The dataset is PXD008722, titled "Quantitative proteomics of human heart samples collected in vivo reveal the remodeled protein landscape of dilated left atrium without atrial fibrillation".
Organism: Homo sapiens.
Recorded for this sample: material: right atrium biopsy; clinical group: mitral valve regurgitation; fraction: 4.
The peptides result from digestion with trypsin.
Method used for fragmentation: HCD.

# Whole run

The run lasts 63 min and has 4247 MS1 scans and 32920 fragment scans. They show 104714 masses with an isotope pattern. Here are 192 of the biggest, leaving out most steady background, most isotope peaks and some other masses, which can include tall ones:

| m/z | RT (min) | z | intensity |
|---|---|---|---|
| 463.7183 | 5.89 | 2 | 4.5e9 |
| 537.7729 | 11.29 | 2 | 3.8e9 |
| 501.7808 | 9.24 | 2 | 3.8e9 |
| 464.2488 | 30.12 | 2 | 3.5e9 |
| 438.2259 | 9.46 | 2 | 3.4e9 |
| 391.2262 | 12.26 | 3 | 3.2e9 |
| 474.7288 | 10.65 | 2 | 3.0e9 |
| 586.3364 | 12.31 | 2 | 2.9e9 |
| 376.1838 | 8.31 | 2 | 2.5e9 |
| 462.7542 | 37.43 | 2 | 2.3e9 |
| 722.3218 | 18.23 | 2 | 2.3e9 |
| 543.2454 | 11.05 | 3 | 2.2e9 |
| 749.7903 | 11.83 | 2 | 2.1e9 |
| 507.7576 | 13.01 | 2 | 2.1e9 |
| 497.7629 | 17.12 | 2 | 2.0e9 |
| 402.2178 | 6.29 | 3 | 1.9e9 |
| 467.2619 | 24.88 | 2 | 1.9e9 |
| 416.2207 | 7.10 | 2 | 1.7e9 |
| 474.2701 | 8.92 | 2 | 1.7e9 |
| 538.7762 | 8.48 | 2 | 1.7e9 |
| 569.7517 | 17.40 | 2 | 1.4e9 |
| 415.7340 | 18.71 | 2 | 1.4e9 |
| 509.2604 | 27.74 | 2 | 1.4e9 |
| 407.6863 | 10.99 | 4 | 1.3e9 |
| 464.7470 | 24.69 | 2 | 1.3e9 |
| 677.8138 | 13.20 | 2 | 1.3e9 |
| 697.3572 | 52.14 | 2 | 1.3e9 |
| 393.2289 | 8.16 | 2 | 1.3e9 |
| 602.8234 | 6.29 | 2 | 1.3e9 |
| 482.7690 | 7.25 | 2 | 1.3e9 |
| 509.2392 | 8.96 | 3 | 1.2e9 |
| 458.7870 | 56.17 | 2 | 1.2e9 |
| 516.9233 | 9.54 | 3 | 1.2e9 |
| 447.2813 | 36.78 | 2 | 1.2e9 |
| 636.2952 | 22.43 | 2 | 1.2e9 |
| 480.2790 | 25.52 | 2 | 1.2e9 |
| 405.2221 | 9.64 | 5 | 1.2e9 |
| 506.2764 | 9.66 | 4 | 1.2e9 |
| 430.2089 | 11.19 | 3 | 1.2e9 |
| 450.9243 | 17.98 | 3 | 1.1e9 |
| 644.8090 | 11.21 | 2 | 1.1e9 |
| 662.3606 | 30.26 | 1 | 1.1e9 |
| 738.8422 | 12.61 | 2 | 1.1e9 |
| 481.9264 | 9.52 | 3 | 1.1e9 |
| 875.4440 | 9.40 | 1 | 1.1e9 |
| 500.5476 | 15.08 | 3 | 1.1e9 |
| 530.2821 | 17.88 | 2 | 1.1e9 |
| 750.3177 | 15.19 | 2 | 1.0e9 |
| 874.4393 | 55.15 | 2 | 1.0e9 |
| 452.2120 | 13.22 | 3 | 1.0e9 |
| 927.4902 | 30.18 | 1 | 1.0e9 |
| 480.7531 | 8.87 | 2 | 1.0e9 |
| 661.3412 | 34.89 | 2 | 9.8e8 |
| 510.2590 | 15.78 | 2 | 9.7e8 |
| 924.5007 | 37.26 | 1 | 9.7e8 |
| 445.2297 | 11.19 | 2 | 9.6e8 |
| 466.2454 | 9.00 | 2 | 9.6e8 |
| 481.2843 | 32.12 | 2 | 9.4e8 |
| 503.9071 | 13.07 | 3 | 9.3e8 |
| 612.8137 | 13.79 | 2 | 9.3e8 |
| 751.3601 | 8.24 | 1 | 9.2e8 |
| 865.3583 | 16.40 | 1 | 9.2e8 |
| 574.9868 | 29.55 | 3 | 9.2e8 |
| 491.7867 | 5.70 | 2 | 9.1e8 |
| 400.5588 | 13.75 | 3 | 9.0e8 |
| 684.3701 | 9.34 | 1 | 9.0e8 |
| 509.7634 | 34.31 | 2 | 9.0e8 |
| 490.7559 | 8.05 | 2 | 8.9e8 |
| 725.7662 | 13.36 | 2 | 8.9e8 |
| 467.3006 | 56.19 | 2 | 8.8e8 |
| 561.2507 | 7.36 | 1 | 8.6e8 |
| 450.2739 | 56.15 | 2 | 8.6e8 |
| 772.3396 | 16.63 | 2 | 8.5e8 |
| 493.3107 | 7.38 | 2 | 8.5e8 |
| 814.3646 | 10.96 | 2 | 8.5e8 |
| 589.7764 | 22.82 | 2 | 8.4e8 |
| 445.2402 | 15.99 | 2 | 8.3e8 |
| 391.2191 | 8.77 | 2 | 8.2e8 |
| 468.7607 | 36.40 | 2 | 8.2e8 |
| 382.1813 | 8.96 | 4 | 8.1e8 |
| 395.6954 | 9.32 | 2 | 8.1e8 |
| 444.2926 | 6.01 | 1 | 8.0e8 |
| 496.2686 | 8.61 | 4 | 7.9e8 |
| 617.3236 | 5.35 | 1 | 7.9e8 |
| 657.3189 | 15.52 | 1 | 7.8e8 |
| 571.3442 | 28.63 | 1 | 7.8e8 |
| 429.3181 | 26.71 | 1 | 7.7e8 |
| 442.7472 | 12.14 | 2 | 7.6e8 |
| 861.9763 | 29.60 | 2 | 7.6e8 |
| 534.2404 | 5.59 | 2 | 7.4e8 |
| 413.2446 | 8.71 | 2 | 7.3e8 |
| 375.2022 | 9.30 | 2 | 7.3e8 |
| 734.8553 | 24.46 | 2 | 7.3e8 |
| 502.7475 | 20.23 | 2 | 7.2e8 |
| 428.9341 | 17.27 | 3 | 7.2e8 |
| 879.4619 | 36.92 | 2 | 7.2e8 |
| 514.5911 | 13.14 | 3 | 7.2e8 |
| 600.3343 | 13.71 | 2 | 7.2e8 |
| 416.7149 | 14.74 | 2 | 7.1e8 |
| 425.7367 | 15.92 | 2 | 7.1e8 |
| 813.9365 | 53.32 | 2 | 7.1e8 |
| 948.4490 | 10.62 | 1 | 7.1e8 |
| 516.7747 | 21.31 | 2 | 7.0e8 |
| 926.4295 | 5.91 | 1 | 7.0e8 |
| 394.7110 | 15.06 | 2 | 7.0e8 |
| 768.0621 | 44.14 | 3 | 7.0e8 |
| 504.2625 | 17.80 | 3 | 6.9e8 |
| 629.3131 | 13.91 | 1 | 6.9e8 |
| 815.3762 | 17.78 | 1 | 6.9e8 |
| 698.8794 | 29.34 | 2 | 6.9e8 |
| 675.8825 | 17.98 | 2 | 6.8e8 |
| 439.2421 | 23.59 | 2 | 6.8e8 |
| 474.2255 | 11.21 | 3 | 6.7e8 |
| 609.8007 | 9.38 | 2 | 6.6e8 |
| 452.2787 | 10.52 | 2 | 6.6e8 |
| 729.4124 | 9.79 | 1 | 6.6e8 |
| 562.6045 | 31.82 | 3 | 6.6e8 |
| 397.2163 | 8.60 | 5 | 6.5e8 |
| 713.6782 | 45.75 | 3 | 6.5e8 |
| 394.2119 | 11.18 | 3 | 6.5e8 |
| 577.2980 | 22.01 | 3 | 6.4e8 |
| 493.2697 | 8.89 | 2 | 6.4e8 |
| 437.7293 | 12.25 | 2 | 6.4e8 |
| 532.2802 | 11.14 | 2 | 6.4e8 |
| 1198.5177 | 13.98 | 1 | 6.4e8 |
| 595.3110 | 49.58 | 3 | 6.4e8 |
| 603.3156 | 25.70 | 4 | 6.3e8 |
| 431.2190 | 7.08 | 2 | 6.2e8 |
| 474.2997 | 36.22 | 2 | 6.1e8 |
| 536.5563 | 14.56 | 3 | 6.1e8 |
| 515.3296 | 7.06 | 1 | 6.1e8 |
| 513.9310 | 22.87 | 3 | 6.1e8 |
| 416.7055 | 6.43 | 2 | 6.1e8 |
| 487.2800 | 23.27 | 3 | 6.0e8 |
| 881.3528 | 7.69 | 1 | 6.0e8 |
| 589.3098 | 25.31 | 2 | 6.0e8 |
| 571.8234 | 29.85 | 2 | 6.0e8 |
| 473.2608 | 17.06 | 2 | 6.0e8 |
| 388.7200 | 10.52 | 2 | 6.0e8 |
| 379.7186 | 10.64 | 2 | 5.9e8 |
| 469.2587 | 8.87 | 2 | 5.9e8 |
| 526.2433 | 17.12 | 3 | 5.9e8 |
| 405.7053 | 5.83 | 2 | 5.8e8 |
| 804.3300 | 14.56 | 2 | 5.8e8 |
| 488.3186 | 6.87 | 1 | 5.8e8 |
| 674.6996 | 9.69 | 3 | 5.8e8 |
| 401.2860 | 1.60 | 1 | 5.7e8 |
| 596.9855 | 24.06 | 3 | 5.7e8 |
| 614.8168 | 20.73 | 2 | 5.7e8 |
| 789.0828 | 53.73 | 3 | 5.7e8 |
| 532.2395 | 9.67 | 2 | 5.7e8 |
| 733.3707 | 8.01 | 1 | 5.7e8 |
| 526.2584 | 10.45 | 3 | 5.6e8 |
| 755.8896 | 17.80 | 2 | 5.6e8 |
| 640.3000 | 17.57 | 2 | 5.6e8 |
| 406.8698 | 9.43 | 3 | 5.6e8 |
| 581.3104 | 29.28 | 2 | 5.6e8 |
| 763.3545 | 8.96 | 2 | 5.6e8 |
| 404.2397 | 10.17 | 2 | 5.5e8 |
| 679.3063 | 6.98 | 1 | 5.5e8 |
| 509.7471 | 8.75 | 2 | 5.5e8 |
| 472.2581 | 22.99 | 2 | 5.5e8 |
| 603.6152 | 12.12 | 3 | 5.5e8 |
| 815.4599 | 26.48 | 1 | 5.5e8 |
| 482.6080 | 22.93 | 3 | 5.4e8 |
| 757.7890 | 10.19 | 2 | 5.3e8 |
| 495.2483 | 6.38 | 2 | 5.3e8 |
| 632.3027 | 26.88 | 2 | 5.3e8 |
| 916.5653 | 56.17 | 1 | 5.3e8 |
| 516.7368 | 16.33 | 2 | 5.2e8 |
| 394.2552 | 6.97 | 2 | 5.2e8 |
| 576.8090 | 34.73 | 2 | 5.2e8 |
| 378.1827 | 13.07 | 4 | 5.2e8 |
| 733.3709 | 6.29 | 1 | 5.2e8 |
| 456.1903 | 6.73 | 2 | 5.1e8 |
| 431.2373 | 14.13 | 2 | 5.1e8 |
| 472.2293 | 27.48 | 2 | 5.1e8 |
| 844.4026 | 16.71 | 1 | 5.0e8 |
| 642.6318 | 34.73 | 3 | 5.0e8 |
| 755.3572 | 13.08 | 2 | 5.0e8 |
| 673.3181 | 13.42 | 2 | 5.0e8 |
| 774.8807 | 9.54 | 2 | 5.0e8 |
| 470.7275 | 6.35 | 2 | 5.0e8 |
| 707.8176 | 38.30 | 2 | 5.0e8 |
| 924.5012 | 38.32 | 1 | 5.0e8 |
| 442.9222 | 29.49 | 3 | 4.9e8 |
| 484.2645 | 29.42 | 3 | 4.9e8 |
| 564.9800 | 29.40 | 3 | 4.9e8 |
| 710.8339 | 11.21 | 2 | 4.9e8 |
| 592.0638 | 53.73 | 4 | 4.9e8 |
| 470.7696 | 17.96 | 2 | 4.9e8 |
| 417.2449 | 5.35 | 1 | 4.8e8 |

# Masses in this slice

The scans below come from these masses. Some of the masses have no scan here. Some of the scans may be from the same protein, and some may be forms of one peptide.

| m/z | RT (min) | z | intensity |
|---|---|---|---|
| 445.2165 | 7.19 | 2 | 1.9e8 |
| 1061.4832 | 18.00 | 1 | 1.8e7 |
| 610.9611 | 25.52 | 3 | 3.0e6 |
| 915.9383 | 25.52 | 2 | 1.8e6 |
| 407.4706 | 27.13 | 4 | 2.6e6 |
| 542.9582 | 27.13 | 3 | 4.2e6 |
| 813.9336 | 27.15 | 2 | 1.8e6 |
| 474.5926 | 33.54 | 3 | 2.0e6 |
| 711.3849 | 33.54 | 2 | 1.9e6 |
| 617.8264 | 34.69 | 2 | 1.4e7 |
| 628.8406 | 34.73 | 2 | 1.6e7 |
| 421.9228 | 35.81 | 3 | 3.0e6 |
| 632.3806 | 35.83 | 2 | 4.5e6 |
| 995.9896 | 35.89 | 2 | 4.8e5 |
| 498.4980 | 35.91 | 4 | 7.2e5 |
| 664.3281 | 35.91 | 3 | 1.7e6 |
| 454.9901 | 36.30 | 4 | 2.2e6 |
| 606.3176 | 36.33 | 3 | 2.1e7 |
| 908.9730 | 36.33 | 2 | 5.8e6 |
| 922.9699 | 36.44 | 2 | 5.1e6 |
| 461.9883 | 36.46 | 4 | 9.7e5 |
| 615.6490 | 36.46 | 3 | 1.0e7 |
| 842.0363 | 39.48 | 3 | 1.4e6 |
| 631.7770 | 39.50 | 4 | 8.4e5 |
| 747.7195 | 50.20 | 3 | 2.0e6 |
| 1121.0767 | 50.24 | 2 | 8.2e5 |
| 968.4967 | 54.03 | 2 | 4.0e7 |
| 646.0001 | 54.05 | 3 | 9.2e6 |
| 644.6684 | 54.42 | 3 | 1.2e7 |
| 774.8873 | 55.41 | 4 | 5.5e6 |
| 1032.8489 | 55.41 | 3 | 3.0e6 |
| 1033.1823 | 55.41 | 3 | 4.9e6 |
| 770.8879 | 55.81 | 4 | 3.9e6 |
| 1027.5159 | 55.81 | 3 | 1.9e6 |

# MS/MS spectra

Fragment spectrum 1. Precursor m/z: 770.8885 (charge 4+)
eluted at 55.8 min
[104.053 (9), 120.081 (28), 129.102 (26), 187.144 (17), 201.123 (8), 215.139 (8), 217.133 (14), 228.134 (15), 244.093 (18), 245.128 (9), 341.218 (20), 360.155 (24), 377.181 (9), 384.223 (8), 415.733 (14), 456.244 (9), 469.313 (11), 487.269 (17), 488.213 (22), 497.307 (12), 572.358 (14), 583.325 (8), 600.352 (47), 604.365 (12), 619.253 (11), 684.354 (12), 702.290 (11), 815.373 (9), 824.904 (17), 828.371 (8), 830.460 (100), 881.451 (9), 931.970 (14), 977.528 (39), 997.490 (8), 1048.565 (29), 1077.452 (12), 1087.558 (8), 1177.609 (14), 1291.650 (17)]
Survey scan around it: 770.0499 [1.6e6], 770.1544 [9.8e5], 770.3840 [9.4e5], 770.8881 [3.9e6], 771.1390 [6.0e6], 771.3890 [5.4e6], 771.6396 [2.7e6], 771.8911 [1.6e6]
Fragment annotation:
104.053	imm M
120.081	imm F
129.102	y1-H2O
187.144	int(TI-CO)
215.139	int(TI)
217.133	int(PF-CO)
228.134	int(NL)
244.093	int(DQ)
245.128	int(PF)
341.218	int(NLI)
360.155	int(PFD)
415.733	y7^2+
456.244	int(PETK)
469.313	int(KNLI)
487.269	b4
488.213	int(PFDQ)
572.358	a5
583.325	b5-NH3
600.352	b5
604.365	y5
619.253	int(PFDQM)
684.354	int(PETKLD)
824.904	y14^2+
830.460	y7
881.451	y15^2+
931.970	y16^2+
977.528	y8
997.490	y17^2+
1048.565	y9
1087.558	b9
1177.609	y10
1291.650	y11
Rank 1: MKNLIPFDQMTIEDLNEAFPETKLDK (90%)
Source protein: ATP synthase peripheral stalk subunit d, mitochondrial (ATP5PD, O75947)

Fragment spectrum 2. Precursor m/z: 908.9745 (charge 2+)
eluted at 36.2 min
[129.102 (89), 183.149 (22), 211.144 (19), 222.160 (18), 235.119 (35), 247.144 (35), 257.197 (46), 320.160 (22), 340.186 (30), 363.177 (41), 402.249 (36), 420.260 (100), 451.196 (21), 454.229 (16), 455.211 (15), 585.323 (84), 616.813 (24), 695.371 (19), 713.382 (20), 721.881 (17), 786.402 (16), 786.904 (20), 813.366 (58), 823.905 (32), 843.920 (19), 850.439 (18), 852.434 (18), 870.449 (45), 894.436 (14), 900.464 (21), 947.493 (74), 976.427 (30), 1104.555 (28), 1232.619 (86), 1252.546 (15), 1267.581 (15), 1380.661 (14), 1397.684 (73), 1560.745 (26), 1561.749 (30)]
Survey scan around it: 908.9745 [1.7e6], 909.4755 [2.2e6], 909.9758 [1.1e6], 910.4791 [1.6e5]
Fragment annotation:
183.149	int(PI-CO)
211.144	int(PI)
235.119	int(PH)
257.197	b2
340.186	int(PIE)
363.177	int(PHQ)
402.249	b3-H2O
420.260	b3
451.196	int(PYW[Trp->Kynurenin])
454.229	int(PIEN)
585.323	y5
616.813	b9^2+
695.371	y6-H2O
713.382	y6
721.881	b11^2+
786.402	b12^2+
786.904	b12^2+ isotope
813.366	int(PYW[Trp->Kynurenin]PHQ)
850.439	y7
852.434	b6-H2O
870.449	b6
900.464	precursor-NH3^2+
947.493	y8
1104.555	b8
1232.619	b9
1380.661	y11-NH3
1397.684	y11
1560.745	y12
1561.749	y12 isotope
Rank 1: KKYPYW[Trp->Kynurenin]PHQPIENL (85%)
Source protein: ATP synthase peripheral stalk subunit d, mitochondrial (ATP5PD, O75947)

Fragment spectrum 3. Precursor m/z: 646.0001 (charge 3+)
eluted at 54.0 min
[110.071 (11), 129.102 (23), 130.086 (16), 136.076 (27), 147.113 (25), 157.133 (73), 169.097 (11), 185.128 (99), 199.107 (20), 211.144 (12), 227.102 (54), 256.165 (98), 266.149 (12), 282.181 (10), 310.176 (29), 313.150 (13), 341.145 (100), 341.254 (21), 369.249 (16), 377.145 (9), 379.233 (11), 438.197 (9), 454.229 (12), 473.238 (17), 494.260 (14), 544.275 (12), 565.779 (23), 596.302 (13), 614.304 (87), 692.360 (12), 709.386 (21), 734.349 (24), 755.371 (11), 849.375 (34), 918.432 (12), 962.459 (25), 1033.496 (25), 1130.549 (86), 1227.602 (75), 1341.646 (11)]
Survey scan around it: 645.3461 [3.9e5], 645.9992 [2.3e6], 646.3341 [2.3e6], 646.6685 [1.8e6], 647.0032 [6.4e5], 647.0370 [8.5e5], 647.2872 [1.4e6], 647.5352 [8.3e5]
Fragment annotation:
129.102	y1-H2O
130.086	y1-NH3
136.076	imm Y
147.113	y1
157.133	a2
169.097	int(PA)
185.128	b2
199.107	int(PE-CO)
211.144	int(LP)
227.102	int(PE)
256.165	b3
266.149	int(PPA)
282.181	int(ALP)
310.176	y2
341.145	int(PEN)
341.254	a4
369.249	b4
377.145	int(DW[Trp->Kynurenin]A)
379.233	int(PPAI)
438.197	int(PENP)
454.229	int(LPEN)
473.238	y3
494.260	int(PPAID)
544.275	y4
565.779	y9^2+
614.304	y10^2+
692.360	b7-NH3
709.386	b7
734.349	y5
849.375	y6
962.459	y7
1033.496	y8
1130.549	y9
1227.602	y10
1341.646	y11
Rank 1: LAALPENPPAIDW[Trp->Kynurenin]AYYK (90%)
Source protein: ATP synthase peripheral stalk subunit d, mitochondrial (ATP5PD, O75947)

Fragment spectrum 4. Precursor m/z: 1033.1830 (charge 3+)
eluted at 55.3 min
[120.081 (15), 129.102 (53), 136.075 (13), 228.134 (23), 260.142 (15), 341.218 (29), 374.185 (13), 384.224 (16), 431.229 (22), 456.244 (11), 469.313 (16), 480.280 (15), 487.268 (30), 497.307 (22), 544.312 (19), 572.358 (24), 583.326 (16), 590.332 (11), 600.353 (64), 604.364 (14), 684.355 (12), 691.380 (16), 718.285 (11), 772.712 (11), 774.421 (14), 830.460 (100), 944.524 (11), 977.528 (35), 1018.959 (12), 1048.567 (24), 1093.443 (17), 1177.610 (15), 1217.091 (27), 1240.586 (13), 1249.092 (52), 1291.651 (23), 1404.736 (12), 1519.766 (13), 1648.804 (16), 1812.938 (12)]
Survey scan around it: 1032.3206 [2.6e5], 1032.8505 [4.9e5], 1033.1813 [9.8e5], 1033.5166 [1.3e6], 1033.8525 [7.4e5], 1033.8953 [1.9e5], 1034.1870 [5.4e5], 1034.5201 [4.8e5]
Fragment annotation:
120.081	imm F
129.102	y1-H2O
228.134	int(NL)
260.142	b2
341.218	int(NLI)
374.185	b3
456.244	int(PETK)
469.313	int(KNLI)
487.268	b4
572.358	a5
583.326	b5-NH3
600.353	b5
604.364	y5
684.355	int(PETKLD)
830.460	y7
977.528	y8
1048.567	y9
1177.610	y10
1217.091	y21-CH4SO^2+
1240.586	y21-NH3^2+
1249.092	y21^2+
1291.651	y11
1404.736	y12
1519.766	y13
1648.804	y14
Rank 1: MKNLIPFDQM[Oxidation]TIEDLNEAFPETKLDK isolated at M+1 (95%)
Source protein: ATP synthase peripheral stalk subunit d, mitochondrial (ATP5PD, O75947)

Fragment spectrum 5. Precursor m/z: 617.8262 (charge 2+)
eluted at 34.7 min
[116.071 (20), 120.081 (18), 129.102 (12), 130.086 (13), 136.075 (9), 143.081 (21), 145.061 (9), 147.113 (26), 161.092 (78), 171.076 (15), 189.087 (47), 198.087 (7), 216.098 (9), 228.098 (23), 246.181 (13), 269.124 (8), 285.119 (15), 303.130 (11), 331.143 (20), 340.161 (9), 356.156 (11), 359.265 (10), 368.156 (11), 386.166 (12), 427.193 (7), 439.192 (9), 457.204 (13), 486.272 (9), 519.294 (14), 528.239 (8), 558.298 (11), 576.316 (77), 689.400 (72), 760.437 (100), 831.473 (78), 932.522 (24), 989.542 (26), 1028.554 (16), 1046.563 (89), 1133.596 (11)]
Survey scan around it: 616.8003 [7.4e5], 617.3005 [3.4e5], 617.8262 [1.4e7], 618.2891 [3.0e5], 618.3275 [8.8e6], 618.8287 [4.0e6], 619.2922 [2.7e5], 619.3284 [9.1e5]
Fragment annotation:
129.102	y1-H2O
130.086	y1-NH3
147.113	y1
161.092	a2
171.076	b2-H2O
189.087	b2
285.119	b3-H2O
303.130	b3
331.143	int(VC[Carbamidomethyl]A)
359.265	y3
528.239	b5-H2O
558.298	y10-H2O^2+
689.400	y6
932.522	y8
1028.554	y9-H2O
1046.563	y9
1133.596	y10
Rank 1: TSNKDVC[Carbamidomethyl]AVLK (55%) or TSKNDVC[Carbamidomethyl]AVLK (15%)
Two adjacent residues could be the other way round.

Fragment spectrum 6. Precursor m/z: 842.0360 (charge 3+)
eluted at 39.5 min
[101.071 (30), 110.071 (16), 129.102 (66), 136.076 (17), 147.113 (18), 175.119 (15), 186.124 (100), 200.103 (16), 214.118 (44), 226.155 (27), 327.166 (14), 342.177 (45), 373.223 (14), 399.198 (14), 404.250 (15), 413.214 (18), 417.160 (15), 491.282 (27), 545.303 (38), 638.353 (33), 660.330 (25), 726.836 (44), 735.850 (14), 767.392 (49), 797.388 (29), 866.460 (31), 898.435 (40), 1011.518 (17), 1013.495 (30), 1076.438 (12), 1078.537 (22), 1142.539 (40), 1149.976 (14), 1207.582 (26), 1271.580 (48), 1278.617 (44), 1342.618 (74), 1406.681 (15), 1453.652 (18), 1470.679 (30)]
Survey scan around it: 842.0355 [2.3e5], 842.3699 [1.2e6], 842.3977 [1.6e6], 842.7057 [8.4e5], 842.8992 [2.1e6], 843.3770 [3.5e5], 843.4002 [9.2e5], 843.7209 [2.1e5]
Fragment annotation:
110.071	imm H
136.076	imm Y
175.119	y1
226.155	b2
373.223	b3
399.198	y7^2+
545.303	y5
660.330	y6
797.388	y7
898.435	y8
1011.518	y9
1076.438	y17^2+
1149.976	y18^2+
Rank 1: PKFYC[Carbamidomethyl]DYC[Carbamidomethyl]DTYLTHDSPSVR (90%)
Source protein: U1 small nuclear ribonucleoprotein C (SNRPC, P09234)
Probably mixed in: NVQAEEM[Oxidation]VEFSSGLK [z=2] - y1 147.113, b2 214.118, b3 342.177, y4 404.250, b4 413.214, y5 491.282, y6 638.353, y7 767.392, y8 866.460, y9 1013.495, y10 1142.539, y11 1271.580, y12 1342.618, y13 1470.679

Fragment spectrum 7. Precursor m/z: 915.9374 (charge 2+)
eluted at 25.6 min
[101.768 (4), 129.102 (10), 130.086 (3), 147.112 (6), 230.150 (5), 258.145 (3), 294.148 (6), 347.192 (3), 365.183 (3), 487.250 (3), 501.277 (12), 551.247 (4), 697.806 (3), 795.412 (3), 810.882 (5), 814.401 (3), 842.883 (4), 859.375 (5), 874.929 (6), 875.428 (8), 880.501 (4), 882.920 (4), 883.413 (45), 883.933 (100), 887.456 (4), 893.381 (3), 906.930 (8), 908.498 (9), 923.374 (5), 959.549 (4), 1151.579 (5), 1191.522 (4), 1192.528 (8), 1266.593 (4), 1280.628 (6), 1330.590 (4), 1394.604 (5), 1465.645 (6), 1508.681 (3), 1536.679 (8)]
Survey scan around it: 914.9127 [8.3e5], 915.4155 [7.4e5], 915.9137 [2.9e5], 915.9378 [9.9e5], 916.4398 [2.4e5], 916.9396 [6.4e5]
Fragment annotation:
129.102	y1-H2O
130.086	y1-NH3
147.112	y1
258.145	y2-H2O
347.192	y3
487.250	y5-CH4SO
501.277	b4
551.247	y5
795.412	b6
842.883	b15^2+
859.375	y9-CH4SO
880.501	a7
883.933	precursor-CH4SO^2+
906.930	precursor-H2O^2+
908.498	b7
923.374	y9
1151.579	b10
1266.593	y12-CH4SO
1280.628	b11
1330.590	y12
Rank 1: RKTDFFIGGEEGM[Oxidation]AEK (90%)
Source protein: Nuclear migration protein nudC (NUDC, Q9Y266)

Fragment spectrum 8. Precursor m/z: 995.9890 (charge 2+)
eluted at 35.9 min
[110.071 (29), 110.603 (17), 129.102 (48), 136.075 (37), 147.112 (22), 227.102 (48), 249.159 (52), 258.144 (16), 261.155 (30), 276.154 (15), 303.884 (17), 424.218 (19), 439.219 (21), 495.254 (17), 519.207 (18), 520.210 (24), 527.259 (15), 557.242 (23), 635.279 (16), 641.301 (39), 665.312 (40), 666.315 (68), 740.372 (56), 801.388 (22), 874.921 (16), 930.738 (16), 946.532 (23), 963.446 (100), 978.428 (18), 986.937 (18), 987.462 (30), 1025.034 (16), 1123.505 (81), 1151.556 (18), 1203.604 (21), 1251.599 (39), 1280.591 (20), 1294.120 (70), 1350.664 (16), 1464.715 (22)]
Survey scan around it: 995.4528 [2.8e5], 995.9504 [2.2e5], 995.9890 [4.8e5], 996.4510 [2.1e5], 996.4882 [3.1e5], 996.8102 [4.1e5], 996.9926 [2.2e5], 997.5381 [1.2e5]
Fragment annotation:
110.071	imm H
129.102	y1-H2O
136.075	imm Y
147.112	y1
261.155	y2
424.218	y3
495.254	y4
527.259	b4
641.301	b5
740.372	b6
801.388	y13^2+
874.921	y14^2+
987.462	precursor-NH3^2+
1123.505	y9
1251.599	y10
1350.664	y11
1464.715	y12
Rank 1: LQ[Deamidated]FHNVKPEC[Carbamidomethyl]LEAYNK (98%)
Source protein: Protein NipSnap homolog 2 (NIPSNAP2, O75323)

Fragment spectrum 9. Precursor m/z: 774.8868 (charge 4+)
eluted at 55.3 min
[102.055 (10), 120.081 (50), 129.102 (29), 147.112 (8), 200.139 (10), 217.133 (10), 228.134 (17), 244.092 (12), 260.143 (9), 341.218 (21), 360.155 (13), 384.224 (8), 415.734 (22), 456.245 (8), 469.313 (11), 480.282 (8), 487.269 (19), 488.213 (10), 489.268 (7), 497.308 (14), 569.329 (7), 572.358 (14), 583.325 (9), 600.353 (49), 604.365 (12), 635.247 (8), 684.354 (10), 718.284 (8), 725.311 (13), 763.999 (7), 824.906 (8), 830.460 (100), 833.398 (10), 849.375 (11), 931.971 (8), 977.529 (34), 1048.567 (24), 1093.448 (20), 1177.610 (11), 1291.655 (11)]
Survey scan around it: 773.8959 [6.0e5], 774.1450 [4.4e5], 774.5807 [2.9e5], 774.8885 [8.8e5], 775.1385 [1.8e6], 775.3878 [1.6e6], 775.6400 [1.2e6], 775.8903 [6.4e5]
Relative to scan 1, the neutral mass is about 15.99 Da heavier. The peaks in common include scan 1's y7, y7^2+, y8, y9, y10, y11, y14^2+ and y16^2+.
Fragment annotation:
102.055	imm E
120.081	imm F
129.102	y1-H2O
147.112	y1
200.139	int(NL-CO)
228.134	int(NL)
244.092	int(DQ)
260.143	b2
341.218	int(NLI)
360.155	int(PFD)
415.734	y7^2+
456.245	int(PETK)
469.313	int(KNLI)
487.269	b4
488.213	int(PFDQ)
489.268	y8^2+
569.329	int(PETKL)
572.358	a5
583.325	b5-NH3
600.353	b5
604.365	y5
635.247	int(PFDQM[Oxidation])
684.354	int(PETKLD)
824.906	y14^2+
830.460	y7
931.971	y16^2+
977.529	y8
1048.567	y9
1177.610	y10
1291.655	y11
Rank 1: MKNLIPFDQM[Oxidation]TIEDLNEAFPETKLDK (90%)
Source protein: ATP synthase peripheral stalk subunit d, mitochondrial (ATP5PD, O75947)

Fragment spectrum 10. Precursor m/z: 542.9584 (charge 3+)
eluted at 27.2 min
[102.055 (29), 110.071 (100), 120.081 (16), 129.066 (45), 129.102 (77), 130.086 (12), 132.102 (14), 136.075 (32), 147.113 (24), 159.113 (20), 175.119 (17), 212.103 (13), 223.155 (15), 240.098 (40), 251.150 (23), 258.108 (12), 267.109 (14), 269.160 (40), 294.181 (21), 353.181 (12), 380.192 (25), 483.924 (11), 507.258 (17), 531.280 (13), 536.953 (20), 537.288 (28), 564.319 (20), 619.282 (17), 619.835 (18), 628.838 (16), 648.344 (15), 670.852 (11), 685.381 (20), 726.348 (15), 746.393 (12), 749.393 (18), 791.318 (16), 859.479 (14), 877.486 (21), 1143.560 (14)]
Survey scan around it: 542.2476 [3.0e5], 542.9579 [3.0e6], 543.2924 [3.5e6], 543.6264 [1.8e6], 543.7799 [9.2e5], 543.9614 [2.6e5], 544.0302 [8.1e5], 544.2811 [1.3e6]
Fragment annotation:
102.055	a1
110.071	imm H
132.102	y1
240.098	b2-H2O
251.150	y2-H2O
258.108	b2
267.109	int(EH)
269.160	y2
353.181	b3-H2O
380.192	int(LEH)
536.953	precursor-H2O^3+
537.288	precursor-H2O^3+ isotope
564.319	y9^2+
619.282	b5-H2O
619.835	y10-H2O^2+
628.838	y10^2+
648.344	y5
670.852	b11-H2O^2+
685.381	y11^2+
749.393	y6
859.479	y7-H2O
877.486	y7
Rank 1: EQLEHIKTHELHL (99%)
Source protein: Tyrosine-protein kinase CSK (CSK, P41240)

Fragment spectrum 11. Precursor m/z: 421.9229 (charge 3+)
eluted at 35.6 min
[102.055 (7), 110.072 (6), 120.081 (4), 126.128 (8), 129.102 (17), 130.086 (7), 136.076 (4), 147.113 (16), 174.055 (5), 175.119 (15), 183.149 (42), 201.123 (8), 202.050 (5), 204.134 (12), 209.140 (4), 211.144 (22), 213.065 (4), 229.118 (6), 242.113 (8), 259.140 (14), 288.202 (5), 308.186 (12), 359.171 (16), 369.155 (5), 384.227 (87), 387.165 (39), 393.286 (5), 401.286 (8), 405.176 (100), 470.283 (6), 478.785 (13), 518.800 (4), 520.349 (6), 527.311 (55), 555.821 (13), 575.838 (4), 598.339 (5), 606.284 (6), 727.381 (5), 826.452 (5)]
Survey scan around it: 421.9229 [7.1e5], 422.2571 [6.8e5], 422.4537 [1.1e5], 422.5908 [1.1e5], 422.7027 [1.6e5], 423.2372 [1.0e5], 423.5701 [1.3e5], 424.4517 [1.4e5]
Fragment annotation:
175.119	y1
183.149	a2
211.144	b2
384.227	y11^3+
478.785	y9^2+
518.800	y10-NH3^2+
520.349	b5
527.311	y10^2+
575.838	y11^2+
727.381	y7-NH3
826.452	y8-NH3
Rank 1: LPPIVRGGAIDR (90%)
Source protein: Spermine synthase (SMS, P52788)

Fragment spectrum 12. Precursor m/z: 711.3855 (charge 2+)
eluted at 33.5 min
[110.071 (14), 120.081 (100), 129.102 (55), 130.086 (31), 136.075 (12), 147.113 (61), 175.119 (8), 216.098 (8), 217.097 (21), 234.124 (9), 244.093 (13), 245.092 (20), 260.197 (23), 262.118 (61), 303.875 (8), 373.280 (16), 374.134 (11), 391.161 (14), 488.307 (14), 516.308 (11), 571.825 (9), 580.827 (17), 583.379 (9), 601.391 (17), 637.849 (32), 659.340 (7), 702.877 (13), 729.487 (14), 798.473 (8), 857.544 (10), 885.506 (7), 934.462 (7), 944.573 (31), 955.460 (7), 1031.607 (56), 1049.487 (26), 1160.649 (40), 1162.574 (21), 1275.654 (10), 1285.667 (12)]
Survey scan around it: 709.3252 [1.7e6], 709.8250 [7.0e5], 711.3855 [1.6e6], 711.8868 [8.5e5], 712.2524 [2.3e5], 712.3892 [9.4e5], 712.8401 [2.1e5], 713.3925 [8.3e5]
Fragment annotation:
120.081	imm F
129.102	y1-H2O
130.086	y1-NH3
147.113	y1
216.098	int(SQ)
234.124	a2
244.093	int(NE)
245.092	b2-NH3
260.197	y2
262.118	b2
373.280	y3
374.134	b3-NH3
391.161	b3
488.307	y4
516.308	y9^2+
571.825	y10-H2O^2+
580.827	y10^2+
583.379	y5-H2O
601.391	y5
637.849	y11^2+
702.877	precursor-NH3^2+
729.487	y6
857.544	y7
934.462	b8
944.573	y8
1031.607	y9
1049.487	b9
1160.649	y10
1162.574	b10
1275.654	b11
Rank 1: FNESSQKLDLLK (99%)
Source protein: Isoform 2 of Serine/threonine-protein kinase N2 (PKN2, Q16513-2) (or a close relative)

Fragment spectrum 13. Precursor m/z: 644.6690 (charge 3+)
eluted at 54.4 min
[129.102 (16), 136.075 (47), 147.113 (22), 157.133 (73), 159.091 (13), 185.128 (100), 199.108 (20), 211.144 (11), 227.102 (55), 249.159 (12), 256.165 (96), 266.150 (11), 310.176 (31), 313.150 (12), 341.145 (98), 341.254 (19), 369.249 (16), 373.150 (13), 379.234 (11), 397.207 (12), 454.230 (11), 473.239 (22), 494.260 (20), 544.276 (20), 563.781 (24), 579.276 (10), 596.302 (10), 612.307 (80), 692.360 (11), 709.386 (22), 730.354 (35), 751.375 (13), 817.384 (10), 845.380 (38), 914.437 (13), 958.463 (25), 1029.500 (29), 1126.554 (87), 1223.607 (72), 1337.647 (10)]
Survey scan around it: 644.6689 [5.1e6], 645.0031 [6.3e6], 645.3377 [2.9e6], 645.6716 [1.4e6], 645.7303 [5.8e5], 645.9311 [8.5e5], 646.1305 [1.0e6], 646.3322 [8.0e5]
Compared with scan 3, this peptide measures about 3.99 Da lighter. The peaks in common include scan 3's b2, b3, b4, b7, y1, y2, y3 and y4. Shifted by that mass: scan 3's y5 to 730.354, y6 to 845.380, y7 to 958.463, y8 to 1029.500, y9 to 1126.554.
Fragment annotation:
129.102	y1-H2O
136.075	imm Y
147.113	y1
157.133	a2
159.091	imm W
185.128	b2
199.108	int(PE-CO)
211.144	int(LP)
227.102	int(PE)
256.165	b3
266.150	int(PPA)
310.176	y2
341.145	int(PEN)
341.254	a4
369.249	b4
373.150	int(DWA)
379.234	int(PPAI)
397.207	int(PAID)
454.230	int(LPEN)
473.239	y3
494.260	int(PPAID)
544.276	y4
563.781	y9^2+
612.307	y10^2+
692.360	b7-NH3
709.386	b7
730.354	y5
845.380	y6
958.463	y7
1029.500	y8
1126.554	y9
1223.607	y10
1337.647	y11
Rank 1: LAALPENPPAIDWAYYK (99%)
Source protein: ATP synthase peripheral stalk subunit d, mitochondrial (ATP5PD, O75947)

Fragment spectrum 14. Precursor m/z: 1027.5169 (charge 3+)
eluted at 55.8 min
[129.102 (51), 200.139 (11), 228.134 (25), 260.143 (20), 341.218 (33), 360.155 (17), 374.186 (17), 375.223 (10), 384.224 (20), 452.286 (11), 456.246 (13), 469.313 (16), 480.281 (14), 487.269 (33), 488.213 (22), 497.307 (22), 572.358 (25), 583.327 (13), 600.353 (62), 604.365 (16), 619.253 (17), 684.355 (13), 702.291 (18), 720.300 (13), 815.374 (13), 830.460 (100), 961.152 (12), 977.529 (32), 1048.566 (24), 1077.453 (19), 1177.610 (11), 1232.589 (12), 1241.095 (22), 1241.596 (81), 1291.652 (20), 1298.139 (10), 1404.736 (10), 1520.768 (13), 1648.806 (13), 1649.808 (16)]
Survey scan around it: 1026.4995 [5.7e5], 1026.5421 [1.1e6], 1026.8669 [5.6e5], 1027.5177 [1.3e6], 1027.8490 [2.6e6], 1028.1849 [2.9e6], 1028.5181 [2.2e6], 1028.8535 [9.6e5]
Same neutral mass as scan 1, in a different charge state and at about the same time. Shared peaks include that scan's b4, b5, y5, y7, y8, y9, y10 and y11.
Fragment annotation:
129.102	y1-H2O
200.139	int(NL-CO)
228.134	int(NL)
260.143	b2
341.218	int(NLI)
360.155	int(PFD)
374.186	b3
375.223	y3
456.246	int(PETK)
469.313	int(KNLI)
487.269	b4
488.213	int(PFDQ)
572.358	a5
583.327	b5-NH3
600.353	b5
604.365	y5
619.253	int(PFDQM)
684.355	int(PETKLD)
720.300	int(PFDQMT)
830.460	y7
977.529	y8
1048.566	y9
1177.610	y10
1232.589	y21-NH3^2+
1241.095	y21^2+
1291.652	y11
1404.736	y12
1648.806	y14
1649.808	y14 isotope
Rank 1: MKNLIPFDQMTIEDLNEAFPETKLDK (99%)
Source protein: ATP synthase peripheral stalk subunit d, mitochondrial (ATP5PD, O75947)

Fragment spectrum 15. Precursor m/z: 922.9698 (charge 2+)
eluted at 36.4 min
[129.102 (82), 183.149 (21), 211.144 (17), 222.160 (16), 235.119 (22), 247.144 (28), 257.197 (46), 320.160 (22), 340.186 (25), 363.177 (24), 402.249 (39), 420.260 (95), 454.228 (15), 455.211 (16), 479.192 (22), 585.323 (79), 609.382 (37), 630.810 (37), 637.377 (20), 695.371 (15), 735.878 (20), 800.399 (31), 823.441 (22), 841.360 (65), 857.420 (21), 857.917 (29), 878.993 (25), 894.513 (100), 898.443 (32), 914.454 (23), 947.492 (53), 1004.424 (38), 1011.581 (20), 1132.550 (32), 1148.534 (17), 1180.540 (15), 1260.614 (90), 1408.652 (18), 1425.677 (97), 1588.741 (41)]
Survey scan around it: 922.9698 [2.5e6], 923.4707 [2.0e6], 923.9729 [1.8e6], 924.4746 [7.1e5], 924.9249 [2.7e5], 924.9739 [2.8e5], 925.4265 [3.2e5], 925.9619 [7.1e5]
Against scan 2, this peptide measures about 27.99 Da heavier. Shared peaks include that scan's b2, b3, y5 and y8. Shifted by that mass, divided by the ion's charge: that scan's b6 to 898.443, b8 to 1132.550, b9 to 1260.614, b9^2+ to 630.810, b11^2+ to 735.878.
Fragment annotation:
183.149	int(PI-CO)
211.144	int(PI)
235.119	int(PH)
257.197	b2
340.186	int(PIE)
363.177	int(PHQ)
402.249	b3-H2O
420.260	b3
454.228	int(PIEN)
479.192	int(PYW[Dioxidation])
585.323	y5
630.810	b9^2+
695.371	y6-H2O
735.878	b11^2+
800.399	b12^2+
841.360	int(PYW[Dioxidation]PHQ)
857.420	b13^2+
857.917	b13^2+ isotope
898.443	b6
914.454	precursor-NH3^2+
947.492	y8
1132.550	b8
1148.534	y9-NH3
1260.614	b9
1408.652	y11-NH3
1425.677	y11
1588.741	y12
Rank 1: KKYPYW[Dioxidation]PHQPIENL (90%)
Source protein: ATP synthase peripheral stalk subunit d, mitochondrial (ATP5PD, O75947)

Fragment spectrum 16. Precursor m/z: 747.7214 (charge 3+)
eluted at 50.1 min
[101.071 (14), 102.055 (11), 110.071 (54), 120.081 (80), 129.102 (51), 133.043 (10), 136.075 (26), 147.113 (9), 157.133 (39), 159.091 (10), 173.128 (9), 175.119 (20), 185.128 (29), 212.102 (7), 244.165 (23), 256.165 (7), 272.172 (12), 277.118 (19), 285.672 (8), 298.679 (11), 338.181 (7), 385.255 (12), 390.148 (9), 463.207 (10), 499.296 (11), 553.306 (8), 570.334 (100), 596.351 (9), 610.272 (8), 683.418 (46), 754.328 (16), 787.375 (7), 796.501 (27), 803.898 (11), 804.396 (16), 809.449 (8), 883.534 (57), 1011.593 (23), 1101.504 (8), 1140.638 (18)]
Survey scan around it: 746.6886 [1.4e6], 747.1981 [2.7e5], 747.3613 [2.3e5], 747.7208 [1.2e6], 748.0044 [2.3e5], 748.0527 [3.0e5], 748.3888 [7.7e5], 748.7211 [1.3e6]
Fragment annotation:
101.071	imm Q
102.055	imm E
133.043	imm C(cam)
157.133	a2
159.091	imm W
175.119	y1
185.128	b2
212.102	int(PN)
256.165	b3
285.672	y5^2+
553.306	y5-NH3
570.334	y5
683.418	y6
787.375	b7
796.501	y7
883.534	y8
1011.593	y9
1101.504	b9
1140.638	y10
Rank 1: ALANC[Carbamidomethyl]KEWQEQSIIPNLAR (99%)
Source protein: Protein NipSnap homolog 3B (NIPSNAP3B, Q9BS92)

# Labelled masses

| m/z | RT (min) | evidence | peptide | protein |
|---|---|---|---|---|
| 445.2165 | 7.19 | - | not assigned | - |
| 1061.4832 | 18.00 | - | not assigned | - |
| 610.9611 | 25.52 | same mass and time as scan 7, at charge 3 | RKTDFFIGGEEGM[Oxidation]AEK | NUDC |
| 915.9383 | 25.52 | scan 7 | RKTDFFIGGEEGM[Oxidation]AEK | NUDC |
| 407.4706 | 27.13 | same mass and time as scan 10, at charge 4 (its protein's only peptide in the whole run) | EQLEHIKTHELHL | CSK (rests on one peptide) |
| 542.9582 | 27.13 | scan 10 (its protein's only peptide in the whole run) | EQLEHIKTHELHL | CSK (rests on one peptide) |
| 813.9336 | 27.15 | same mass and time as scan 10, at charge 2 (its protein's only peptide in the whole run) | EQLEHIKTHELHL | CSK (rests on one peptide) |
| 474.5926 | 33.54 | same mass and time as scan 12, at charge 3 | FNESSQKLDLLK | PKN2 (or a close relative) |
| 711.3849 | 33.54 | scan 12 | FNESSQKLDLLK | PKN2 (or a close relative) |
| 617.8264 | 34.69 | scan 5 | TSNKDVC[Carbamidomethyl]AVLK (uncertain) | - |
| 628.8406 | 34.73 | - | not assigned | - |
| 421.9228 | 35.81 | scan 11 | LPPIVRGGAIDR | SMS |
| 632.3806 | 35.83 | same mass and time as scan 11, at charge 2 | LPPIVRGGAIDR | SMS |
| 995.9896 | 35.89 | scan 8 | LQ[Deamidated]FHNVKPEC[Carbamidomethyl]LEAYNK | NIPSNAP2 |
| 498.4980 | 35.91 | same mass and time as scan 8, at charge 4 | LQ[Deamidated]FHNVKPEC[Carbamidomethyl]LEAYNK | NIPSNAP2 |
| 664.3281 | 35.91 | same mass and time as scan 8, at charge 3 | LQ[Deamidated]FHNVKPEC[Carbamidomethyl]LEAYNK | NIPSNAP2 |
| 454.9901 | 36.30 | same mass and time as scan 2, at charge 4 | KKYPYW[Trp->Kynurenin]PHQPIENL | ATP5PD |
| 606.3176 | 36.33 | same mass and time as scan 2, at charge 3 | KKYPYW[Trp->Kynurenin]PHQPIENL | ATP5PD |
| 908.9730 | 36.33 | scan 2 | KKYPYW[Trp->Kynurenin]PHQPIENL | ATP5PD |
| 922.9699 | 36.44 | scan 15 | KKYPYW[Dioxidation]PHQPIENL | ATP5PD |
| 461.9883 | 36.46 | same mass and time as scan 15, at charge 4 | KKYPYW[Dioxidation]PHQPIENL | ATP5PD |
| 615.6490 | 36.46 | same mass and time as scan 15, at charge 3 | KKYPYW[Dioxidation]PHQPIENL | ATP5PD |
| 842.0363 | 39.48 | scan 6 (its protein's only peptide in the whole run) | PKFYC[Carbamidomethyl]DYC[Carbamidomethyl]DTYLTHDSPSVR | SNRPC (rests on one peptide) |
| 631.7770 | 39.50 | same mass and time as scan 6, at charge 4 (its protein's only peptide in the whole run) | PKFYC[Carbamidomethyl]DYC[Carbamidomethyl]DTYLTHDSPSVR | SNRPC (rests on one peptide) |
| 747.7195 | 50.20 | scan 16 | ALANC[Carbamidomethyl]KEWQEQSIIPNLAR | NIPSNAP3B |
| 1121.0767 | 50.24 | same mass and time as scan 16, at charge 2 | ALANC[Carbamidomethyl]KEWQEQSIIPNLAR | NIPSNAP3B |
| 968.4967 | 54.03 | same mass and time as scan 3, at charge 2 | LAALPENPPAIDW[Trp->Kynurenin]AYYK | ATP5PD |
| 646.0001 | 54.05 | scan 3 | LAALPENPPAIDW[Trp->Kynurenin]AYYK | ATP5PD |
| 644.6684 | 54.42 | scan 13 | LAALPENPPAIDWAYYK | ATP5PD |
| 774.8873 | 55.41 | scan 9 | MKNLIPFDQM[Oxidation]TIEDLNEAFPETKLDK | ATP5PD |
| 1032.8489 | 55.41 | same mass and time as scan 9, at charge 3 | MKNLIPFDQM[Oxidation]TIEDLNEAFPETKLDK | ATP5PD |
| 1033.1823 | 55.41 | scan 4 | MKNLIPFDQM[Oxidation]TIEDLNEAFPETKLDK isolated at M+1 | ATP5PD |
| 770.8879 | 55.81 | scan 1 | MKNLIPFDQMTIEDLNEAFPETKLDK | ATP5PD |
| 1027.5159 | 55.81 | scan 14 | MKNLIPFDQMTIEDLNEAFPETKLDK | ATP5PD |

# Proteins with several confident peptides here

- Scans 1, 2, 3, 4, 9, 13, 14 and 15: 3 peptides of ATP synthase peripheral stalk subunit d, mitochondrial (ATP5PD, O75947). These scans cover residues 42-58 and 122-161 of its 161 residues.